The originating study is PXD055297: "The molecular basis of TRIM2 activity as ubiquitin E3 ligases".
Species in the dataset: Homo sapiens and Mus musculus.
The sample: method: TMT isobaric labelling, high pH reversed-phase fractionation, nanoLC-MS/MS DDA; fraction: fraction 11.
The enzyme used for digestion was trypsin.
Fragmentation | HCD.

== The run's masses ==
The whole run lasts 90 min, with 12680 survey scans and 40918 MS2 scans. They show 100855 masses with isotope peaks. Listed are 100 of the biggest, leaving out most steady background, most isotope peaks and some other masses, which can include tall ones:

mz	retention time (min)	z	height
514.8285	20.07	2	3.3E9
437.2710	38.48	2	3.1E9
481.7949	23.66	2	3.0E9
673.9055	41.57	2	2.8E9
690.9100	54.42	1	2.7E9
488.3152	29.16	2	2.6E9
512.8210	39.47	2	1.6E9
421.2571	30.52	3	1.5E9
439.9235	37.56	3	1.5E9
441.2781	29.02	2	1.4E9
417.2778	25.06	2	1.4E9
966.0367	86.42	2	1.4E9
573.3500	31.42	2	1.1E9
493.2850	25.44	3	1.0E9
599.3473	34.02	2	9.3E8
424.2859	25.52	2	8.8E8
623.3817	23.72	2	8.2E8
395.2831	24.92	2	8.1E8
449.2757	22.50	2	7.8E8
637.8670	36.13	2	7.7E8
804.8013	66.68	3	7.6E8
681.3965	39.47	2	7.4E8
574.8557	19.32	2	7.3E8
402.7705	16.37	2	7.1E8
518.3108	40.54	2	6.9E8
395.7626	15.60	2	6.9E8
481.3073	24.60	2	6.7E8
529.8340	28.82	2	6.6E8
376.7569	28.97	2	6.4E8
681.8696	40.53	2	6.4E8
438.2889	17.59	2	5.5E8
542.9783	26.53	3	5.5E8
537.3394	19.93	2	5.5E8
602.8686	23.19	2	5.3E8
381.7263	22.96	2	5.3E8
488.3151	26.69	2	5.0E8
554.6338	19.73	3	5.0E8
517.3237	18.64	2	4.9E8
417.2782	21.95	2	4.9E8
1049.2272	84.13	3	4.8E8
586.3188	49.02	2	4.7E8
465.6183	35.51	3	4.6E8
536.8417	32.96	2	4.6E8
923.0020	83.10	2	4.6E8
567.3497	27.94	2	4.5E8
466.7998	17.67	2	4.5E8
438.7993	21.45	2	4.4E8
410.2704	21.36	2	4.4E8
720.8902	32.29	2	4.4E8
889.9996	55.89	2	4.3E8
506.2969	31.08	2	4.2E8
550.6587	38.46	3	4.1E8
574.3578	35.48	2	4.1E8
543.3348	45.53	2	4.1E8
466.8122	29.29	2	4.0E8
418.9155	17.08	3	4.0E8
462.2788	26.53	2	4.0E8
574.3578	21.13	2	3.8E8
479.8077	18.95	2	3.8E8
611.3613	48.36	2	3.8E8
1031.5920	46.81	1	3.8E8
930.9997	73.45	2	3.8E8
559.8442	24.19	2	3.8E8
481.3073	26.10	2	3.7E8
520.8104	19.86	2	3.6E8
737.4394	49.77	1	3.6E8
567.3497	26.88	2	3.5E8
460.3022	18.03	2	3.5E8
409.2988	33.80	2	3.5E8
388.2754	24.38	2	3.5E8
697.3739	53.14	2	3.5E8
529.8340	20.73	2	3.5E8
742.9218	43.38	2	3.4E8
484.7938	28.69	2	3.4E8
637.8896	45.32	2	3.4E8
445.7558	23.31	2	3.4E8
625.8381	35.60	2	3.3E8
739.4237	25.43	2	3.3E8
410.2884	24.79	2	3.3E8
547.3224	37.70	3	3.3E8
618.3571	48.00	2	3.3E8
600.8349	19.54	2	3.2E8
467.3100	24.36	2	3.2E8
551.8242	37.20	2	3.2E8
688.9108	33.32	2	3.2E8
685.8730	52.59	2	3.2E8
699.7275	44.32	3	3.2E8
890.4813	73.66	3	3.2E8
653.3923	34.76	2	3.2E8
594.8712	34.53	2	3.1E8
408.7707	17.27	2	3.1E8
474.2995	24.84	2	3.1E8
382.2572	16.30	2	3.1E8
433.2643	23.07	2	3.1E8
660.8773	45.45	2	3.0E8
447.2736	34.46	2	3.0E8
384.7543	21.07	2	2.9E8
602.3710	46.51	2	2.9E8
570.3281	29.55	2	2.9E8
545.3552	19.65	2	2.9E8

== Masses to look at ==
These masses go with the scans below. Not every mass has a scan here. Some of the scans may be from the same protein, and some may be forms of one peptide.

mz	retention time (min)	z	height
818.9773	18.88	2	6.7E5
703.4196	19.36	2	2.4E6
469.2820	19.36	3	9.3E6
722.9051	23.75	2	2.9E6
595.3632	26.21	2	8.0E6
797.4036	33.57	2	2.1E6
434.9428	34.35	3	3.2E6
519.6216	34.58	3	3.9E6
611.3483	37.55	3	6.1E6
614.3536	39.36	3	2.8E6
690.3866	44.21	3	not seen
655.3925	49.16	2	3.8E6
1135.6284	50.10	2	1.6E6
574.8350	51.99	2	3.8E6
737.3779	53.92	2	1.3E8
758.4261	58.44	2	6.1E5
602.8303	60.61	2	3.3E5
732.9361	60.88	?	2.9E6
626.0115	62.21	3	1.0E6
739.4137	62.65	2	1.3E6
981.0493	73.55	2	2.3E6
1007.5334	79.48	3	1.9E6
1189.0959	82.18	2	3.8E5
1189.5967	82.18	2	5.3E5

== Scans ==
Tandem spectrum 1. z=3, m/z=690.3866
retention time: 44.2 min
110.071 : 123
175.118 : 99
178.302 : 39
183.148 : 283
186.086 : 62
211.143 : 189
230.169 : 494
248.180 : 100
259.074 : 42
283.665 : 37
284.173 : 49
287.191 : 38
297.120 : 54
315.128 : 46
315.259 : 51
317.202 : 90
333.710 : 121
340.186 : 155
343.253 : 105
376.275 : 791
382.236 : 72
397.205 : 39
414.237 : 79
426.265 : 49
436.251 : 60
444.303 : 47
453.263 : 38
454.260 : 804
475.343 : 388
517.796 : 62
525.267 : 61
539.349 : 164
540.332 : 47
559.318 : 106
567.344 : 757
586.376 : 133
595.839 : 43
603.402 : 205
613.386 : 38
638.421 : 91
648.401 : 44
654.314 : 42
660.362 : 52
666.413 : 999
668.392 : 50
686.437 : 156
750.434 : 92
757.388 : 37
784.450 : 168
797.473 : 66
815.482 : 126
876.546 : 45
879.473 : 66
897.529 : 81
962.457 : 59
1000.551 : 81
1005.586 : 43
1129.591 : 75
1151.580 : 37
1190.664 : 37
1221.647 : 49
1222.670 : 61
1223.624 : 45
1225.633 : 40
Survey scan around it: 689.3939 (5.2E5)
Putative peptide: [+229.1629]-SHIVPLEGQEM[+15.9949]QVK[+229.1629], very high
Protein: Zinc finger CCHC domain-containing protein 8 (Zcchc8, Q9CYA6)
Identified fragments: y1 (376.275) | y2 (475.343) | y3 (603.402) | y4 (750.434) | y5 (879.473) | b1 (317.202) | b2 (454.260) | b3 (567.344) | b3^2 (284.173) | b4 (666.413) | b4^2 (333.710) | b5^2 (382.236) | b6 (876.546) | b7 (1005.586) | b9 (1190.664) | b9^2 (595.839) | b10^2 (660.362) | y3-17 (586.376) | y4-64 (686.437) | y5-64 (815.482) | b2-18 (436.251) | b4-18 (648.401) | a2 (426.265) | a3 (539.349) | a4 (638.421) | PL-28 internal (183.148) | GQ internal (186.086) | PL internal (211.143) | EGQ-18 internal (297.120) | EGQ internal (315.128) | PLE internal (340.186) | PLEG internal (397.205) | PLEGQ internal (525.267) | imm. H (110.071) | intact tag (230.169)

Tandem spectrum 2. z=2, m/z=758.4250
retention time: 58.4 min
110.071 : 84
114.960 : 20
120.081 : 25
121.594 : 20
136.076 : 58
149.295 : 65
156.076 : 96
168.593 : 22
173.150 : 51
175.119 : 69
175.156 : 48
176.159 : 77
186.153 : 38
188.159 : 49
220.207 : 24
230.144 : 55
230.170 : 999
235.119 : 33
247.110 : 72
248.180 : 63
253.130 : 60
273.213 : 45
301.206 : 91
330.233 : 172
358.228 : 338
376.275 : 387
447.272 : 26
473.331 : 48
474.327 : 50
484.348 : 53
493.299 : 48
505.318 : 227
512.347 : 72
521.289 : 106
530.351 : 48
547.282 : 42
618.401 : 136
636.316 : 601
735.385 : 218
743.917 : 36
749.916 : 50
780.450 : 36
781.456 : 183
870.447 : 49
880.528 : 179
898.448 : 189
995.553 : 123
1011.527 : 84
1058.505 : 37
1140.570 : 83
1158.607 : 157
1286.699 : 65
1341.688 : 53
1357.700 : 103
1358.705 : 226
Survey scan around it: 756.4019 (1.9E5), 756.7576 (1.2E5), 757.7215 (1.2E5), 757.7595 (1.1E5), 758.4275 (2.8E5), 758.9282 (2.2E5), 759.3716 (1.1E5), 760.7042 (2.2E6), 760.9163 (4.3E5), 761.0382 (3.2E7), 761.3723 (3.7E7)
Putative peptide: [+229.1629]-QYDVYLEK[+229.1629], very high
Protein: Clusterin-associated protein 1 (Cluap1, Q8R3P7)
Identified fragments: y1 (376.275) | y2 (505.318) | y3 (618.401) | y4 (781.456) | y5 (880.528) | y6 (995.553) | y7 (1158.607) | b1 (358.228) | b2 (521.289) | b3 (636.316) | b4 (735.385) | b5 (898.448) | b6 (1011.527) | b7 (1140.570) | a1 (330.233) | a2 (493.299) | a5 (870.447) | p-17^2 (749.916) | imm. Y (136.076) | intact tag (230.170)

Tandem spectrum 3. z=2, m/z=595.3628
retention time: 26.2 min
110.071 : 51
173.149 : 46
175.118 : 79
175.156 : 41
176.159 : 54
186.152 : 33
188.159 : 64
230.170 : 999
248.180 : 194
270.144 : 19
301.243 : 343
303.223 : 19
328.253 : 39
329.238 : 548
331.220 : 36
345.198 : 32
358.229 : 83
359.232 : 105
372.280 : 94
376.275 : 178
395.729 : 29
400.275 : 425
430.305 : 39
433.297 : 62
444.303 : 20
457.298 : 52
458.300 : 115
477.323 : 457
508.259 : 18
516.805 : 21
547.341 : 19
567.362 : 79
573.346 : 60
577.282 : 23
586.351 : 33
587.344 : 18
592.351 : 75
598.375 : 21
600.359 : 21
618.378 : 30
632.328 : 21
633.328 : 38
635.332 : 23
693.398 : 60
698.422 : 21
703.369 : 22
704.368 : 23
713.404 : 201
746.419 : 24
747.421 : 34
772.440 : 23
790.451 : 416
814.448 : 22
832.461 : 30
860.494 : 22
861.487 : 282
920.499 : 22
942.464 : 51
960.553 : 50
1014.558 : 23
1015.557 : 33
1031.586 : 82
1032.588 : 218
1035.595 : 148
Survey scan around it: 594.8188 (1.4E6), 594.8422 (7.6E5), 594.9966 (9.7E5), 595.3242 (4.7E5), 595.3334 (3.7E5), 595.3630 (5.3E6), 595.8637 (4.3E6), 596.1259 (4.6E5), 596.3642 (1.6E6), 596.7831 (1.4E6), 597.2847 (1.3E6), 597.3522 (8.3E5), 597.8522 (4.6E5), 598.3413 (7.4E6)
Putative peptide: [+229.1629]-VAPTDTK[+229.1629], very high
Protein: NAC-alpha domain-containing protein 1 (Nacad, Q5SWP3)
Identified fragments: y1 (376.275) | y2 (477.323) | y3 (592.351) | y4 (693.398) | y5 (790.451) | y5^2 (395.729) | y6 (861.487) | b1 (329.238) | b2 (400.275) | b4 (598.375) | b5 (713.404) | b6 (814.448) | y5-18 (772.440) | a1 (301.243) | a2 (372.280) | APT internal (270.144) | intact tag (230.170)
Apparently also in the isolation window: [+229.1629]-TIEANGK[+229.1629], charge 2, m/z 595.86; its peaks: y2 (433.297) | b2 (444.303) | y3 (547.341) | b3 (573.346) | y4 (618.378) | y5 (747.421)

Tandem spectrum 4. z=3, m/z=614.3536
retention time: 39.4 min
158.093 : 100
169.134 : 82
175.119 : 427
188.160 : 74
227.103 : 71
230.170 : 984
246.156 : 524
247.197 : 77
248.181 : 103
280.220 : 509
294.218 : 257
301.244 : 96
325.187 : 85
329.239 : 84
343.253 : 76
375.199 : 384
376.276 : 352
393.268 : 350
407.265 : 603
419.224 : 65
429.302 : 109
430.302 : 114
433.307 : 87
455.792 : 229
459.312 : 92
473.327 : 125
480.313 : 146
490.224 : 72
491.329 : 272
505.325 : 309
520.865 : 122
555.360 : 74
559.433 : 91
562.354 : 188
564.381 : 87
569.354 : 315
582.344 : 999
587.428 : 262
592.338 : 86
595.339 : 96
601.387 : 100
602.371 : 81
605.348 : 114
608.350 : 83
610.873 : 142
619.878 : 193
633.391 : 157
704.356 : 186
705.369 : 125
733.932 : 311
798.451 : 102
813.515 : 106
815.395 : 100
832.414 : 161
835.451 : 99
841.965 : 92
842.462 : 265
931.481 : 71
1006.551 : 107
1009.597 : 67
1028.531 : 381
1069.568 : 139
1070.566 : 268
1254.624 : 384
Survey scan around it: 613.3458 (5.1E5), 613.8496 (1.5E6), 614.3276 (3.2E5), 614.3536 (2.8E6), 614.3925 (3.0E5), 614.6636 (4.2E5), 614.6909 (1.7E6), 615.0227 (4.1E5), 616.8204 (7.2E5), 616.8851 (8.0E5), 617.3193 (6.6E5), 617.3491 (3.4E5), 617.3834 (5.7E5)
Putative peptide: [+229.1629]-K[+229.1629]PEPVQTLDEAR, very high
Protein: WD repeat domain-containing protein 83 (Wdr83, Q9DAJ4)
Identified fragments: y1 (175.119) | y2 (246.156) | y3 (375.199) | y4 (490.224) | y6 (704.356) | y7 (832.414) | y8 (931.481) | y9 (1028.531) | y11 (1254.624) | b1 (587.428) | b1^2 (294.218) | b3 (813.515) | b3^2 (407.265) | b4^2 (455.792) | b5^2 (505.325) | b6^2 (569.354) | b7^2 (619.878) | b9^2 (733.932) | b10^2 (798.451) | y1-17 (158.093) | y7-17 (815.395) | b7-18^2 (610.873) | a1 (559.433) | p-18^3 (608.350) | PE internal (227.103) | PVQ internal (325.187) | intact tag (230.170)

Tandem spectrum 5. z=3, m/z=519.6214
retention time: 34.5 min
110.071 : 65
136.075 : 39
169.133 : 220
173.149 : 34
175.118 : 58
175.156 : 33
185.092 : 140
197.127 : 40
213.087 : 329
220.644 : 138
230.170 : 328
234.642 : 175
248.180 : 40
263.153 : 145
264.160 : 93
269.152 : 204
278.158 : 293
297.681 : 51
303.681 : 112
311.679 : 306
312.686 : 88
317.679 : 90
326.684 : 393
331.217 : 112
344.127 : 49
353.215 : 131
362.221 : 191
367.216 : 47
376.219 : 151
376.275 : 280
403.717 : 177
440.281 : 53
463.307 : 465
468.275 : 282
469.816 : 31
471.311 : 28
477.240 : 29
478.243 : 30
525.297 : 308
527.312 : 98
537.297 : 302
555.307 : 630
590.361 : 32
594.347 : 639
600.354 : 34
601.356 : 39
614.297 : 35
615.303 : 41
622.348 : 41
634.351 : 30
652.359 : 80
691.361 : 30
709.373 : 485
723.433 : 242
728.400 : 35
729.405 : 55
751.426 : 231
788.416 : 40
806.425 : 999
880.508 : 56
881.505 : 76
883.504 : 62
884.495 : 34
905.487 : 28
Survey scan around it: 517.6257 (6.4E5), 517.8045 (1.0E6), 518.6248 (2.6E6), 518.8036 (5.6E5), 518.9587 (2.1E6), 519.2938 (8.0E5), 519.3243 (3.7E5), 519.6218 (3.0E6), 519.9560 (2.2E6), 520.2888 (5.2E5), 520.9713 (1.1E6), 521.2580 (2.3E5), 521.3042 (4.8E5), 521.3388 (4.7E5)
Putative peptide: [+229.1629]-THSPVPDMSK[+229.1629], very high
Protein: Zinc finger CCHC domain-containing protein 8 (Zcchc8, Q9CYA6)
Identified fragments: y1 (376.275) | y2 (463.307) | y3 (594.347) | y4 (709.373) | y5 (806.425) | y5^2 (403.717) | y6 (905.487) | b1 (331.217) | b2 (468.275) | b2^2 (234.642) | b3 (555.307) | b3^2 (278.158) | b4 (652.359) | b4^2 (326.684) | b5 (751.426) | b5^2 (376.219) | y4-18 (691.361) | y5-18 (788.416) | b3-18 (537.297) | b3-18^2 (269.152) | b4-18 (634.351) | b4-18^2 (317.679) | b5-18^2 (367.216) | a2 (440.281) | a3 (527.312) | a5 (723.433) | PV-28 internal (169.133) | SP internal (185.092) | PV internal (197.127) | PD internal (213.087) | PDM internal (344.127) | imm. H (110.071) | intact tag (230.170)
Apparently also in the isolation window: [+229.1629]-AVAEQVLHSQSR, charge 3, m/z 518.62; its peaks: y1 (175.118) | b3 (471.311) | y4 (477.240) | b4 (600.354) | y5 (614.297)

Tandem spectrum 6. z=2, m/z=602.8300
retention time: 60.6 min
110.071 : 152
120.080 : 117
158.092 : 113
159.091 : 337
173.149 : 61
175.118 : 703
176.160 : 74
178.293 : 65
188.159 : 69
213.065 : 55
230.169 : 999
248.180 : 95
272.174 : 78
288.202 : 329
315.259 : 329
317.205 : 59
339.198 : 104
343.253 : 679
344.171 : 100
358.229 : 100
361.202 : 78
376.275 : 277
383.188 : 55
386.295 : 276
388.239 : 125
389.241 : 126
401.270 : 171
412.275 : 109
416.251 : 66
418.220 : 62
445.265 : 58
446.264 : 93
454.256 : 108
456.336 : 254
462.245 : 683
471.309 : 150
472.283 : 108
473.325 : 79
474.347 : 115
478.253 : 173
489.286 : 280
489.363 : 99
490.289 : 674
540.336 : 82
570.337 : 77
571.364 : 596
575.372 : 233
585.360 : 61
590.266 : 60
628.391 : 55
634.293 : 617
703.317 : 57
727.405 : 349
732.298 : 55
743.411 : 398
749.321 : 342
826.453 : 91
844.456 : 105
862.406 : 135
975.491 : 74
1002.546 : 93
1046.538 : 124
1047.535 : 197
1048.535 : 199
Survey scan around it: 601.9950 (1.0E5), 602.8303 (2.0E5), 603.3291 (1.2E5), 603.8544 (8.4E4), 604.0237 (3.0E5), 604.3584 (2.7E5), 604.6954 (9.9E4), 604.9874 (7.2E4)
Putative peptide: [+229.1629]-LLN[+0.9840]GDTWR, very high
Protein: Tumor necrosis factor receptor superfamily member 16 (Ngfr, Q9Z0W1)
Identified fragments: y1 (175.118) | y2 (361.202) | y3 (462.245) | y5 (634.293) | y6 (749.321) | y7 (862.406) | b1 (343.253) | b2 (456.336) | b3 (571.364) | b4 (628.391) | b5 (743.411) | b6 (844.456) | y1-17 (158.092) | y2-17 (344.171) | y6-17 (732.298) | b6-18 (826.453) | a1 (315.259) | imm. W (159.091) | intact tag (230.169)

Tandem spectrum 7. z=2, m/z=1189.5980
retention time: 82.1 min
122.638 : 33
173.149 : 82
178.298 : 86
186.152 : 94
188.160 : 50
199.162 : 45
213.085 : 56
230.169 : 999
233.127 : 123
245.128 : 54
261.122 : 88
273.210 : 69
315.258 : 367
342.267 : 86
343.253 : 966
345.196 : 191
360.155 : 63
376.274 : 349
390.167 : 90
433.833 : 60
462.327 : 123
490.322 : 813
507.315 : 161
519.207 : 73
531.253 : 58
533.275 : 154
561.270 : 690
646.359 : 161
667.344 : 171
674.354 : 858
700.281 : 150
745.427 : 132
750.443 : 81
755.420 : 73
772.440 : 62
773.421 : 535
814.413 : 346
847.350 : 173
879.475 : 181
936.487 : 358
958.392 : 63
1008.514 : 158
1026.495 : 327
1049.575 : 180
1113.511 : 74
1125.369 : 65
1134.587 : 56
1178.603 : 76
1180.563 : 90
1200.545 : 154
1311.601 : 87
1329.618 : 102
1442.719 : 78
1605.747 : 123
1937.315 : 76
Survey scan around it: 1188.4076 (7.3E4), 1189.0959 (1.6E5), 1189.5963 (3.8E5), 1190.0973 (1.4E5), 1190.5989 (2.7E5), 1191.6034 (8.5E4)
Putative peptide: [+229.1629]-DSELVYLQSSPDFC[+57.0215]MK[+229.1629] picked at isotope +1, moderate or [+229.1629]-DSELVYLQ[+0.9840]SSPDFC[+57.0215]MK[+229.1629], very low
The extra dalton could be deamidation or an isotope peak.
Protein: Protein Wnt-11 (Wnt11, P48615)
Identified fragments under the best match: y1 (376.274) | y2 (507.315) | y3 (667.344) | y4 (814.413) | y6 (1026.495) | y8 (1200.545) | b1 (345.196) | b3 (561.270) | b4 (674.354) | b5 (773.421) | b6 (936.487) | b7 (1049.575) | a3 (533.275) | a4 (646.359) | a5 (745.427) | PD internal (213.085) | PDF internal (360.155) | intact tag (230.169)

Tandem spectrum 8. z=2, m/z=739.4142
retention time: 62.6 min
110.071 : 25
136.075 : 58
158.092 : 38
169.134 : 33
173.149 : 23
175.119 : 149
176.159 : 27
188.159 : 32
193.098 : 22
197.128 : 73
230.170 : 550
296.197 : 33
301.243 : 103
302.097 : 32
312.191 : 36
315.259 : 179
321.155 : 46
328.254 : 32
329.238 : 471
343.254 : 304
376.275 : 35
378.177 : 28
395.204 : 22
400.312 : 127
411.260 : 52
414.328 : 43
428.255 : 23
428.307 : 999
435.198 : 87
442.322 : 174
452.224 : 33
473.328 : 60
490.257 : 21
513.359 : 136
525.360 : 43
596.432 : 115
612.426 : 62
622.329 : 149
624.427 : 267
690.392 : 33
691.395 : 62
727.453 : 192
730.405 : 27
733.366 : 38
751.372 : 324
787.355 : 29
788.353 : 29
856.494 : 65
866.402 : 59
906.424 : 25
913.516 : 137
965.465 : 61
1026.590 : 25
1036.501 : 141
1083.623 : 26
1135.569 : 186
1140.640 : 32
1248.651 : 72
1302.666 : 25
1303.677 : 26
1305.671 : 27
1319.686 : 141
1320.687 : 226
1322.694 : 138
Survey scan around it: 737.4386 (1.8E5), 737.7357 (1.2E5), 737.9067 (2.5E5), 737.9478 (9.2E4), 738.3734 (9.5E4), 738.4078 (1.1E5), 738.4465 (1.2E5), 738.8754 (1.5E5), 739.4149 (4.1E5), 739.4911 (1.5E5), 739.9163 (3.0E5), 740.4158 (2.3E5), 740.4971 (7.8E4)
Putative peptide: [+229.1629]-LVAVDEGIGGYR, very high
Protein: Cytoplasmic tRNA 2-thiolation protein 1 (Ctu1, Q99J10)
Identified fragments: y1 (175.119) | y3 (395.204) | y4 (452.224) | y6 (622.329) | y7 (751.372) | y8 (866.402) | y9 (965.465) | y10 (1036.501) | y11 (1135.569) | b1 (343.254) | b2 (442.322) | b3 (513.359) | b4 (612.426) | b5 (727.453) | b6 (856.494) | b7 (913.516) | b8 (1026.590) | b9 (1083.623) | b10 (1140.640) | y1-17 (158.092) | y2-17 (321.155) | y3-17 (378.177) | y4-17 (435.198) | y7-18 (733.366) | a1 (315.259) | a2 (414.328) | p-18^2 (730.405) | DEG internal (302.097) | imm. Y (136.075) | intact tag (230.170)

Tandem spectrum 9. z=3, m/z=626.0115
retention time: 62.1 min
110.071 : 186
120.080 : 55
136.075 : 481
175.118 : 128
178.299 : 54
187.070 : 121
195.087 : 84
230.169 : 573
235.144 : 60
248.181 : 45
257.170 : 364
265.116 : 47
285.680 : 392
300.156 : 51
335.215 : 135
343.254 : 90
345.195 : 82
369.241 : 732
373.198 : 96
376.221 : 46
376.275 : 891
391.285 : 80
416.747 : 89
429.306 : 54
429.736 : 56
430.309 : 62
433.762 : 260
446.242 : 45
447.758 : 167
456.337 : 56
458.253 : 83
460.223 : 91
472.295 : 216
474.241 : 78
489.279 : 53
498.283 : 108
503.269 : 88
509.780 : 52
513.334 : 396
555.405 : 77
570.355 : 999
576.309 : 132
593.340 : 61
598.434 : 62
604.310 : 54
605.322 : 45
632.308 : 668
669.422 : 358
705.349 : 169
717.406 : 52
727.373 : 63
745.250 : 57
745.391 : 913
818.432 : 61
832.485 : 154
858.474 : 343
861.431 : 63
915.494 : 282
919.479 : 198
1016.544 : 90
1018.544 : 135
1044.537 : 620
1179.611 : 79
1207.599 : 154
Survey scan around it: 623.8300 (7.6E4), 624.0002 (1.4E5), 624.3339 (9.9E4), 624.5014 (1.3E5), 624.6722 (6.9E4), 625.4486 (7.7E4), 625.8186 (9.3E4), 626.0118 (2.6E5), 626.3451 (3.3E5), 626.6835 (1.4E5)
Putative peptide: [+229.1629]-DTGELLGEYVGHK[+229.1629], very high
Protein: WD repeat domain-containing protein 83 (Wdr83, Q9DAJ4)
Identified fragments: y1 (376.275) | y2 (513.334) | y2^2 (257.170) | y3 (570.355) | y3^2 (285.680) | y4 (669.422) | y4^2 (335.215) | y5 (832.485) | y5^2 (416.747) | y7 (1018.544) | y7^2 (509.780) | b1 (345.195) | b2 (446.242) | b3 (503.269) | b4 (632.308) | b5 (745.391) | b6 (858.474) | b7 (915.494) | b8 (1044.537) | b9 (1207.599) | b5-18 (727.373) | a4 (604.310) | a8 (1016.544) | a9 (1179.611) | GE internal (187.070) | GH internal (195.087) | GEL internal (300.156) | imm. H (110.071) | imm. Y (136.075) | intact tag (230.169)

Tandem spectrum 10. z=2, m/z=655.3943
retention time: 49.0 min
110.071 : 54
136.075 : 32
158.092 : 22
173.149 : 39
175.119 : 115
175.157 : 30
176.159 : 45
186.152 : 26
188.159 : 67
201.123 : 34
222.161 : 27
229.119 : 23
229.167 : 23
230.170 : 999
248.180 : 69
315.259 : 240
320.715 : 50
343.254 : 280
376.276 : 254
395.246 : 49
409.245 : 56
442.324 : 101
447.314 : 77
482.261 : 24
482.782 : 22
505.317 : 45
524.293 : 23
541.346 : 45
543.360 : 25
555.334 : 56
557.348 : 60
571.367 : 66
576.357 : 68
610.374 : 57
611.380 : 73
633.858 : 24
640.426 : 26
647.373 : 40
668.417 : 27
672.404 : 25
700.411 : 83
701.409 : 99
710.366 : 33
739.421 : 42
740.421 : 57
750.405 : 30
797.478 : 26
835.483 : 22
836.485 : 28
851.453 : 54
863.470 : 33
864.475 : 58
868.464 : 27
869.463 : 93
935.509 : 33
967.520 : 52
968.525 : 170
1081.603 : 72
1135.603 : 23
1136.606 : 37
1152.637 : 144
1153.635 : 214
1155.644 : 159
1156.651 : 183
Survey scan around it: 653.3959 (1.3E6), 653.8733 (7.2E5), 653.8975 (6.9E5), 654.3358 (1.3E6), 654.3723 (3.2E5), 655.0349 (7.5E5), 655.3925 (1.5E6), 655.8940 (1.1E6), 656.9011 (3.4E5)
Putative peptide: [+229.1629]-IVEEYAK[+229.1629], very high
Protein: Pre-mRNA-splicing factor SLU7 (Slu7, Q8BHJ9)
Identified fragments: y1 (376.276) | y2 (447.314) | y3 (610.374) | y4 (739.421) | y5 (868.464) | y6 (967.520) | b1 (343.254) | b2 (442.324) | b3 (571.367) | b4 (700.411) | b5 (863.470) | a1 (315.259) | a5 (835.483) | imm. Y (136.075) | intact tag (230.170)

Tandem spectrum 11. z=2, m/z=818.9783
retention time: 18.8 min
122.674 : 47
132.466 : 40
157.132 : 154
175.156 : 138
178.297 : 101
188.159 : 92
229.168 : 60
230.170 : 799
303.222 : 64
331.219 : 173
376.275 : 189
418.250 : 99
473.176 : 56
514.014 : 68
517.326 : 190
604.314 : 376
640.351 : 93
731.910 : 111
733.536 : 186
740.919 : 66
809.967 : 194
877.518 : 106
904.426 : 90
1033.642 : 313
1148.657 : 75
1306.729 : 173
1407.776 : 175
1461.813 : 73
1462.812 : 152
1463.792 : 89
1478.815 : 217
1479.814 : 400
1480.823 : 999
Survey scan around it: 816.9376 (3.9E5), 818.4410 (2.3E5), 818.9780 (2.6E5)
Putative peptide: [+229.1629]-TSADGNEK[+229.1629]K[+229.1629], very high
Protein: 14-3-3 protein gamma (Ywhag, P61982)
Identified fragments: y1 (376.275) | y2 (733.536) | y5 (1033.642) | y5^2 (517.326) | y6 (1148.657) | y8 (1306.729) | b1 (331.219) | b2 (418.250) | b4 (604.314) | b7 (904.426) | a1 (303.222) | p-18^2 (809.967) | intact tag (230.170)

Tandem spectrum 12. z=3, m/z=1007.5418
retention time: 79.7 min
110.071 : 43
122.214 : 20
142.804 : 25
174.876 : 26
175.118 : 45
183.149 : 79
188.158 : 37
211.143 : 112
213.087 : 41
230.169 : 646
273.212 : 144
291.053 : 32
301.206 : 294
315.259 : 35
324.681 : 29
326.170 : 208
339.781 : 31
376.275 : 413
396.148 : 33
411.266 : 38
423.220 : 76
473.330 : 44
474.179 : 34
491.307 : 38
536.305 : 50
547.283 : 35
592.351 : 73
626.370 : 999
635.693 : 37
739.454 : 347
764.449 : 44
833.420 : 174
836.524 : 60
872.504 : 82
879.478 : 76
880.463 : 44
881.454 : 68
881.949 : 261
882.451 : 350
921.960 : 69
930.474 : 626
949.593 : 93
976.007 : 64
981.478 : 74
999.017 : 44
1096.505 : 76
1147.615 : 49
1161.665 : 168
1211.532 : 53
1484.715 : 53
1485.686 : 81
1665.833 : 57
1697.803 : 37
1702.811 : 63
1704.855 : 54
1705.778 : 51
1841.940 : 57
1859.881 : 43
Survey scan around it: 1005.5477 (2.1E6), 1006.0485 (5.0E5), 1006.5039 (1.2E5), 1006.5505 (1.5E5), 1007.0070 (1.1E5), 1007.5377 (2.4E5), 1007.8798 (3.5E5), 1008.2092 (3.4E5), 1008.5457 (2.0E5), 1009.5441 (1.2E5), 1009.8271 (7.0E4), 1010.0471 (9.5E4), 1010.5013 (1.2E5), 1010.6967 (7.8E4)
Putative peptide: [+229.1629]-APLDIPIPDPPPK[+229.1629]DDEMETDK[+229.1629], very high
Protein: Proteasome activator complex subunit 2 (Psme2, P97372)
Identified fragments: y1 (376.275) | y2 (491.307) | y3 (592.351) | y6 (981.478) | y7 (1096.505) | y8 (1211.532) | y10 (1665.833) | y10^2 (833.420) | y11^2 (881.949) | y12^2 (930.474) | b1 (301.206) | b4 (626.370) | b5 (739.454) | b7 (949.593) | b9 (1161.665) | y12-18 (1841.940) | y12-17^2 (921.960) | a1 (273.212) | PL-28 internal (183.149) | PL internal (211.143) | PD internal (213.087) | PLD internal (326.170) | PIPD internal (423.220) | PLDIP internal (536.305) | PPPK[+229.1629]D internal (764.449) | PPPK[+229.1629]DD internal (879.478) | intact tag (230.169) | y11^2 13C (882.451)

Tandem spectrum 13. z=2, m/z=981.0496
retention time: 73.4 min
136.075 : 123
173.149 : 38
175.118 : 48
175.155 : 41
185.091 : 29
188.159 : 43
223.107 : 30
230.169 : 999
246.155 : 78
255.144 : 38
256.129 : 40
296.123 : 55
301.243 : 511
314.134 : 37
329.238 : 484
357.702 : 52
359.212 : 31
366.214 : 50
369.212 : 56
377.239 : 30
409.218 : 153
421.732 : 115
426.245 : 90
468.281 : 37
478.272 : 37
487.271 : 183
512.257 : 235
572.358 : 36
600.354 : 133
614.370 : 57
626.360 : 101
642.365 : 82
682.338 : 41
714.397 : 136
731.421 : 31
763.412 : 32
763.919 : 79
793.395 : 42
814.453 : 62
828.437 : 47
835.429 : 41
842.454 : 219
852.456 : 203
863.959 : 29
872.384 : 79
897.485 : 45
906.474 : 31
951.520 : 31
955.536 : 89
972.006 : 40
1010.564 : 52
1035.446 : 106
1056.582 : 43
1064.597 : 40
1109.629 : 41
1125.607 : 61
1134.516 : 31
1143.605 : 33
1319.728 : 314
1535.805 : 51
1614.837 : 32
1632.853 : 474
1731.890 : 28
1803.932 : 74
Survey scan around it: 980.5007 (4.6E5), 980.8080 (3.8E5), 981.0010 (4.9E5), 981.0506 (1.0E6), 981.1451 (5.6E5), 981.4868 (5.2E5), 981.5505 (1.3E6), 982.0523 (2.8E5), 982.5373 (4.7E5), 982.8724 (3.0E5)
Putative peptide: [+229.1629]-VPSEPSALVPELSPGPR, very high
Protein: NAC-alpha domain-containing protein 1 (Nacad, Q5SWP3)
Identified fragments: y1 (175.118) | y4 (426.245) | y6 (626.360) | y8 (852.456) | y9 (951.520) | y10 (1064.597) | y13 (1319.728) | y15 (1535.805) | y16 (1632.853) | b1 (329.238) | b4 (642.365) | b7 (897.485) | b8 (1010.564) | b9 (1109.629) | y2-17 (255.144) | y4-17 (409.218) | y8-17 (835.429) | y16-18 (1614.837) | a1 (301.243) | a4 (614.370) | PS internal (185.091) | PSA internal (256.129) | PSE-18 internal (296.123) | PSE internal (314.134) | PSAL internal (369.212) | PSALV internal (468.281) | intact tag (230.169)

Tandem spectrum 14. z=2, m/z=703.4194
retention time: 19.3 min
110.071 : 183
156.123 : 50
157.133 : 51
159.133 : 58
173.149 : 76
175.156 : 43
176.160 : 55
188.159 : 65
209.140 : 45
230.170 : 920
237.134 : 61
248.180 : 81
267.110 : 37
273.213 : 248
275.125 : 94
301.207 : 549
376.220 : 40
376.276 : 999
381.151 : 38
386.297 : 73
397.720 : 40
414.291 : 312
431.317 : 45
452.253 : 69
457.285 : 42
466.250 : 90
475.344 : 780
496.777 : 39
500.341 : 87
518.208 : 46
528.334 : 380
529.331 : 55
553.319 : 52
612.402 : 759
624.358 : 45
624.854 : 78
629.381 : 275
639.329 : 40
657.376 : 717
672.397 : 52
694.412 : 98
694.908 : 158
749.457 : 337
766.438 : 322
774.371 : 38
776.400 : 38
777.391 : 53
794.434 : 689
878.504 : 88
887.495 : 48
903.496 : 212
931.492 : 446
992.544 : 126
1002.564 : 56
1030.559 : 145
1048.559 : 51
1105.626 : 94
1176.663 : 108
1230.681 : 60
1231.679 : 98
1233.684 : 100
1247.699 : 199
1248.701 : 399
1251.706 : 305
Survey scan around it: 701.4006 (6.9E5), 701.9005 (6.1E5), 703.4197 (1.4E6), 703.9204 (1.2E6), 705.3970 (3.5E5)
Putative peptide: [+229.1629]-ALNEHHVK[+229.1629], very high
Protein: KRR1 small subunit processome component homolog (Krr1, Q8BGA5)
Identified fragments: y1 (376.276) | y2 (475.344) | y3 (612.402) | y4 (749.457) | y5 (878.504) | y6 (992.544) | y6^2 (496.777) | y7 (1105.626) | y7^2 (553.319) | b1 (301.207) | b2 (414.291) | b3 (528.334) | b4 (657.376) | b5 (794.434) | b5^2 (397.720) | b6 (931.492) | b6^2 (466.250) | b7 (1030.559) | a1 (273.213) | a2 (386.297) | a3 (500.341) | a4 (629.381) | a5 (766.438) | a6 (903.496) | a7 (1002.564) | p-18^2 (694.412) | p-17^2 (694.908) | HV-28 internal (209.140) | HV internal (237.134) | EH internal (267.110) | HH internal (275.125) | NEH internal (381.151) | NEHH internal (518.208) | imm. H (110.071) | intact tag (230.170)

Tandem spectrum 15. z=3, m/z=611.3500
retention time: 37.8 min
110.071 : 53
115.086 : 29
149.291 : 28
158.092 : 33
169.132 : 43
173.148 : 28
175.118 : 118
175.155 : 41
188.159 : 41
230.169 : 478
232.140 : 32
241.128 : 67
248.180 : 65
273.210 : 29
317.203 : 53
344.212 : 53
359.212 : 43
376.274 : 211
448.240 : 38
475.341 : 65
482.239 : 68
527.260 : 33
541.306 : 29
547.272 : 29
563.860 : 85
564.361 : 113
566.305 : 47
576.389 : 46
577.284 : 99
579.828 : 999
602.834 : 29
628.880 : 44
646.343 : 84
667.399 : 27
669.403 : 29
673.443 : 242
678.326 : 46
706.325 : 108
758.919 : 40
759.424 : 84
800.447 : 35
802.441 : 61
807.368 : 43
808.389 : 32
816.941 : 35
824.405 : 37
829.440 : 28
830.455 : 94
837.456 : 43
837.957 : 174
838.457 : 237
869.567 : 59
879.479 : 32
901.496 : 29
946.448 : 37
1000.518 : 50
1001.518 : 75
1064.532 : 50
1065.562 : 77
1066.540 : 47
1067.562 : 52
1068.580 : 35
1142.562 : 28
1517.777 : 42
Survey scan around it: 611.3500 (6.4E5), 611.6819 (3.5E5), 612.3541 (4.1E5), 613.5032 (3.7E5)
Putative peptide: [+229.1629]-SMEETRPVPTVK[+229.1629], very high
Protein: Zinc finger ZZ-type and EF-hand domain-containing protein 1 (Zzef1, Q5SSH7)
Identified fragments: y1 (376.274) | y2 (475.341) | y3 (576.389) | y4 (673.443) | y6 (869.567) | y8^2 (563.860) | b1 (317.203) | b2 (448.240) | b3 (577.284) | b4 (706.325) | b5 (807.368) | b6^2 (482.239) | b6-17 (946.448) | b8-17 (1142.562) | a4 (678.326) | intact tag (230.169) | y8^2 13C (564.361)

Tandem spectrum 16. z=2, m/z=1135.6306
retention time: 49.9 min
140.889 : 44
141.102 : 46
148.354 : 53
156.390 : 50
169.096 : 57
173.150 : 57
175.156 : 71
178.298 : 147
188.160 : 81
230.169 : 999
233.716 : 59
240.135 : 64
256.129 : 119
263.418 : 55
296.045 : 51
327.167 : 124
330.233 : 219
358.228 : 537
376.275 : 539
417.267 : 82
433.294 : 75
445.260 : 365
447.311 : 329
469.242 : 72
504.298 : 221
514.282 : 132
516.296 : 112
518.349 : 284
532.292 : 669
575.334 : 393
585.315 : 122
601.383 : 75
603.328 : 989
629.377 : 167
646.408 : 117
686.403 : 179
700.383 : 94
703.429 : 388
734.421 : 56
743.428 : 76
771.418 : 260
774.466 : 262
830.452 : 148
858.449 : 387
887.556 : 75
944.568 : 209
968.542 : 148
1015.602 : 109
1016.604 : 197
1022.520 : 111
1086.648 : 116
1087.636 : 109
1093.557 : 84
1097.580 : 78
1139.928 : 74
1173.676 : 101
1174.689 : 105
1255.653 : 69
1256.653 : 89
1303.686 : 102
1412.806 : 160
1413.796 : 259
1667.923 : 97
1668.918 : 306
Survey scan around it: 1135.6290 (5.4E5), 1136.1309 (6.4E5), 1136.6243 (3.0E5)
Putative peptide: [+229.1629]-QSSAPASPAASAAGLAGQAAK[+229.1629], very high
Protein: Isoform 6 of Calcium/calmodulin-dependent protein kinase type II subunit gamma (CAMK2G, Q13555-6, Homo sapiens) (or a close relative)
Identified fragments: y1 (376.275) | y2 (447.311) | y3 (518.349) | y4 (646.408) | y5 (703.429) | y6 (774.466) | y7 (887.556) | y8 (944.568) | y9 (1015.602) | y10 (1086.648) | y11 (1173.676) | y14 (1412.806) | y17 (1667.923) | b1 (358.228) | b2 (445.260) | b3 (532.292) | b4 (603.328) | b5 (700.383) | b6 (771.418) | b7 (858.449) | b10 (1097.580) | b12 (1255.653) | y4-17 (629.377) | y5-17 (686.403) | b3-18 (514.282) | b4-18 (585.315) | a1 (330.233) | a2 (417.267) | a3 (504.298) | a4 (575.334) | a6 (743.428) | a7 (830.452) | AP-28 internal (141.102) | AP internal (169.096) | APA internal (240.135) | SAP internal (256.129) | SAPA internal (327.167) | PAASAA internal (469.242) | intact tag (230.169) | y11 13C (1174.689) | b12 13C (1256.653)

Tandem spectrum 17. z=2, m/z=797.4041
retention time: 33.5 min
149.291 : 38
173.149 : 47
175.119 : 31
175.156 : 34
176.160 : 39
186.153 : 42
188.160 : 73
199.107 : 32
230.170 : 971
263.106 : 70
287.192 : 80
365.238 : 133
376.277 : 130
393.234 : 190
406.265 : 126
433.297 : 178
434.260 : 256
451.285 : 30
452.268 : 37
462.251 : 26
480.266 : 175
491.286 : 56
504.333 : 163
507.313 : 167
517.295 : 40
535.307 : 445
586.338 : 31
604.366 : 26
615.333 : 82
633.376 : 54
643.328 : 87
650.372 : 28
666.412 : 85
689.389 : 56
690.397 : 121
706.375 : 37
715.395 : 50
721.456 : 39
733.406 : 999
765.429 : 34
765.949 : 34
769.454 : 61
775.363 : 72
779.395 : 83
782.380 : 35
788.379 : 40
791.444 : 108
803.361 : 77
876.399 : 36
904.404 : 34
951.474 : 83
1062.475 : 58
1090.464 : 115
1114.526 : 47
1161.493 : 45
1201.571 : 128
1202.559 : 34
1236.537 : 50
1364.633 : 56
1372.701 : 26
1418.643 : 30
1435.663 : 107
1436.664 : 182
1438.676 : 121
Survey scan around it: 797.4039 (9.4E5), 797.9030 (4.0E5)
Putative peptide: [+229.1629]-YSYC[+57.0215]TGEAGK[+229.1629], very high
Protein: Pre-mRNA-splicing factor SLU7 (Slu7, Q8BHJ9)
Identified fragments: y1 (376.277) | y2 (433.297) | y3 (504.333) | y4 (633.376) | y5 (690.397) | y6 (791.444) | y7 (951.474) | y8 (1114.526) | y9 (1201.571) | b1 (393.234) | b2 (480.266) | b3 (643.328) | b4 (803.361) | b5 (904.404) | b7 (1090.464) | b8 (1161.493) | b2-18 (462.251) | a1 (365.238) | a2 (452.268) | a3 (615.333) | a4 (775.363) | a7 (1062.475) | intact tag (230.170)

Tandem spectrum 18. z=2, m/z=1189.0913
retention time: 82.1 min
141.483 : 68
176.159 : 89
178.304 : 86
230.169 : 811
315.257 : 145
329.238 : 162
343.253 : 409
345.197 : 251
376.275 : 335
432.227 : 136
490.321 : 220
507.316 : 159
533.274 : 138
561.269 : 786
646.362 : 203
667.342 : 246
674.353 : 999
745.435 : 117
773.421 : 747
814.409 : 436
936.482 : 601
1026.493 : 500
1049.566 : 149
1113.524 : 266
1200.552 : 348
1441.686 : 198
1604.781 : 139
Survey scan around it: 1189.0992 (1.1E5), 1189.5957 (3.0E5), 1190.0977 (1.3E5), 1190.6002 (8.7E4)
Putative peptide: [+229.1629]-DSELVYLQSSPDFC[+57.0215]MK[+229.1629], very high
Protein: Protein Wnt-11 (Wnt11, P48615)
Identified fragments: y1 (376.275) | y2 (507.316) | y3 (667.342) | y4 (814.409) | y6 (1026.493) | y7 (1113.524) | y8 (1200.552) | y10 (1441.686) | b1 (345.197) | b2 (432.227) | b3 (561.269) | b4 (674.353) | b5 (773.421) | b6 (936.482) | b7 (1049.566) | a3 (533.274) | a4 (646.362) | intact tag (230.169)

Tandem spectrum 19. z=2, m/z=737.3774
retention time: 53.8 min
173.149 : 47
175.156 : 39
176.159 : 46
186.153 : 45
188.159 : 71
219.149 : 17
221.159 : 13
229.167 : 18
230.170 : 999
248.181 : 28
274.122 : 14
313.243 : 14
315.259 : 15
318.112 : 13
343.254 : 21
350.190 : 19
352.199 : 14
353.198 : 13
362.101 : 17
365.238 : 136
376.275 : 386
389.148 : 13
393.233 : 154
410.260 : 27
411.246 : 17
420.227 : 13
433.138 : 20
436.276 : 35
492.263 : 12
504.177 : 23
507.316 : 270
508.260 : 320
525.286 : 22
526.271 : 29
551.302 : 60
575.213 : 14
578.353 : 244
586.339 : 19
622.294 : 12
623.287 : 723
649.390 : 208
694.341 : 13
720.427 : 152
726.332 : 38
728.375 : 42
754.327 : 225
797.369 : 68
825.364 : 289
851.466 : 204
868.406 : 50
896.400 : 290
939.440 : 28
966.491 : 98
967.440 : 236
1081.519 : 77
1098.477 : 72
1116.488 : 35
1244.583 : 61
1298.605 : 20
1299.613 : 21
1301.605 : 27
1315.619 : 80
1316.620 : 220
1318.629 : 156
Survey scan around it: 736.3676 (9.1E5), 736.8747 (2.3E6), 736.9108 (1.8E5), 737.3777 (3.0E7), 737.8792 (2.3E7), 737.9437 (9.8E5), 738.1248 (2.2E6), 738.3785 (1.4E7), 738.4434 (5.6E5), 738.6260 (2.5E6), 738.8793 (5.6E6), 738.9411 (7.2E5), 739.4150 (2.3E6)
Putative peptide: [+229.1629]-YDDMAAAMK[+229.1629], very high
Protein: 14-3-3 protein gamma (Ywhag, P61982) (or a close relative)
Identified fragments: y1 (376.275) | y2 (507.316) | y3 (578.353) | y4 (649.390) | y5 (720.427) | y6 (851.466) | y7 (966.491) | y8 (1081.519) | b1 (393.233) | b2 (508.260) | b3 (623.287) | b4 (754.327) | b5 (825.364) | b6 (896.400) | b7 (967.440) | b8 (1098.477) | a1 (365.238) | a4 (726.332) | a5 (797.369) | a6 (868.406) | a7 (939.440) | p-18^2 (728.375) | MAA internal (274.122) | DMA internal (318.112) | DDM internal (362.101) | DMAA internal (389.148) | DDMA internal (433.138) | intact tag (230.170)

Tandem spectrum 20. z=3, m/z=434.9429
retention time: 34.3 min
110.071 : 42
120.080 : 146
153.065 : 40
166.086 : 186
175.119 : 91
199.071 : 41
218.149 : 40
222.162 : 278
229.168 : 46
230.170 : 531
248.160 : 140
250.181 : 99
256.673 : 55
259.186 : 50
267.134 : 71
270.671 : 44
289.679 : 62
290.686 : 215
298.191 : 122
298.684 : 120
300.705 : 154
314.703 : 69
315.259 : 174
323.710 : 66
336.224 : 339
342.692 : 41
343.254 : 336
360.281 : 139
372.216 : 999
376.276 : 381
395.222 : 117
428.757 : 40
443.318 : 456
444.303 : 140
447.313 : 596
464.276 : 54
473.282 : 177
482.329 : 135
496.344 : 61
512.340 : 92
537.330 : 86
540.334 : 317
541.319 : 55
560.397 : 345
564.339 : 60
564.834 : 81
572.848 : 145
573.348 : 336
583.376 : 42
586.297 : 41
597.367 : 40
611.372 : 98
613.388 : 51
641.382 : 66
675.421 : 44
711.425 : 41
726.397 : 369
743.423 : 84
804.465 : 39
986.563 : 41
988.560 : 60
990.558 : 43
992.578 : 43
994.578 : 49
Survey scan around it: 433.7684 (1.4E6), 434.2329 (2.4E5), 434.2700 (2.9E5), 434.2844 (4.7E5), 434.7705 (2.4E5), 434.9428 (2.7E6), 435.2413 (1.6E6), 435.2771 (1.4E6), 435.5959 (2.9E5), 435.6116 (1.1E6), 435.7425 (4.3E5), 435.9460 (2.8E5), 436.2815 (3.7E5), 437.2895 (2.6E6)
Putative peptide: [+229.1629]-IREDIAK[+229.1629], high or [+229.1629]-LREDLAK[+229.1629], very low
I/L variants: identical fragment masses.
Protein: Pre-mRNA-splicing factor SLU7 (Slu7, Q8BHJ9)
Identified fragments under the best match: y1 (376.276) | y2 (447.313) | y3 (560.397) | y4 (675.421) | y5 (804.465) | b1 (343.254) | b2^2 (250.181) | b3^2 (314.703) | b4 (743.423) | b4^2 (372.216) | b5^2 (428.757) | b6^2 (464.276) | b2-17 (482.329) | b3-17 (611.372) | b4-17 (726.397) | a1 (315.259) | intact tag (230.170)

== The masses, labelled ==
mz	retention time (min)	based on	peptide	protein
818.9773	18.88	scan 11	[+229.1629]-TSADGNEK[+229.1629]K[+229.1629]	Ywhag
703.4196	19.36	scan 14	[+229.1629]-ALNEHHVK[+229.1629]	Krr1
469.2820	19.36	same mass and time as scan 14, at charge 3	[+229.1629]-ALNEHHVK[+229.1629]	Krr1
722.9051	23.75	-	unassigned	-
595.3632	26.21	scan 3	[+229.1629]-VAPTDTK[+229.1629]	Nacad
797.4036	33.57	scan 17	[+229.1629]-YSYC[+57.0215]TGEAGK[+229.1629]	Slu7
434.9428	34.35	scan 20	[+229.1629]-IREDIAK[+229.1629]	Slu7
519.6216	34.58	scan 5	[+229.1629]-THSPVPDMSK[+229.1629]	Zcchc8
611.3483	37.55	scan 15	[+229.1629]-SMEETRPVPTVK[+229.1629]	Zzef1
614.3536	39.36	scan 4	[+229.1629]-K[+229.1629]PEPVQTLDEAR	Wdr83
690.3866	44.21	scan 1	[+229.1629]-SHIVPLEGQEM[+15.9949]QVK[+229.1629]	Zcchc8
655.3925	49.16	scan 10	[+229.1629]-IVEEYAK[+229.1629]	Slu7
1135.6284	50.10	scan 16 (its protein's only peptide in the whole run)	[+229.1629]-QSSAPASPAASAAGLAGQAAK[+229.1629]	CAMK2G (or a close relative) (rests on one peptide)
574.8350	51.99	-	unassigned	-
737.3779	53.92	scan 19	[+229.1629]-YDDMAAAMK[+229.1629]	Ywhag (or a close relative)
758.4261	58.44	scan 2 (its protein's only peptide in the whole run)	[+229.1629]-QYDVYLEK[+229.1629]	Cluap1 (rests on one peptide)
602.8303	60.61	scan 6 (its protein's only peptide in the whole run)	[+229.1629]-LLN[+0.9840]GDTWR	Ngfr (rests on one peptide)
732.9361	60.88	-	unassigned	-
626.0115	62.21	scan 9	[+229.1629]-DTGELLGEYVGHK[+229.1629]	Wdr83
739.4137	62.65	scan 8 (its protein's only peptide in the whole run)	[+229.1629]-LVAVDEGIGGYR	Ctu1 (rests on one peptide)
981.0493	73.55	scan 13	[+229.1629]-VPSEPSALVPELSPGPR	Nacad
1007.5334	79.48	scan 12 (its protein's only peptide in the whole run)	[+229.1629]-APLDIPIPDPPPK[+229.1629]DDEMETDK[+229.1629]	Psme2 (rests on one peptide)
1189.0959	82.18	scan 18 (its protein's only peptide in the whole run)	[+229.1629]-DSELVYLQSSPDFC[+57.0215]MK[+229.1629]	Wnt11 (rests on one peptide)
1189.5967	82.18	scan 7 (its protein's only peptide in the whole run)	[+229.1629]-DSELVYLQSSPDFC[+57.0215]MK[+229.1629] picked at isotope +1 (uncertain)	Wnt11 (rests on one peptide)

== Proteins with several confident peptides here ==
- Scans 1 and 5: 2 peptides of Zinc finger CCHC domain-containing protein 8 (Zcchc8, Q9CYA6). These scans cover residues 211-224 and 658-667 of its 709 residues.
- Scans 3 and 13: 2 peptides of NAC-alpha domain-containing protein 1 (Nacad, Q5SWP3). These scans cover residues 1225-1231 and 1429-1445 of its 1504 residues.
- Scans 4 and 9: 2 peptides of WD repeat domain-containing protein 83 (Wdr83, Q9DAJ4). These scans cover residues 142-153 and 221-233 of its 315 residues.
- Scans 10, 17 and 20: 3 peptides of Pre-mRNA-splicing factor SLU7 (Slu7, Q8BHJ9). These scans cover residues 181-187, 267-273 and 452-461 of its 585 residues.
- Scans 11 and 19: 2 peptides of 14-3-3 protein gamma (Ywhag, P61982). These scans cover residues 20-28 and 70-78 of its 247 residues. 1 of the peptides could also come from a close relative.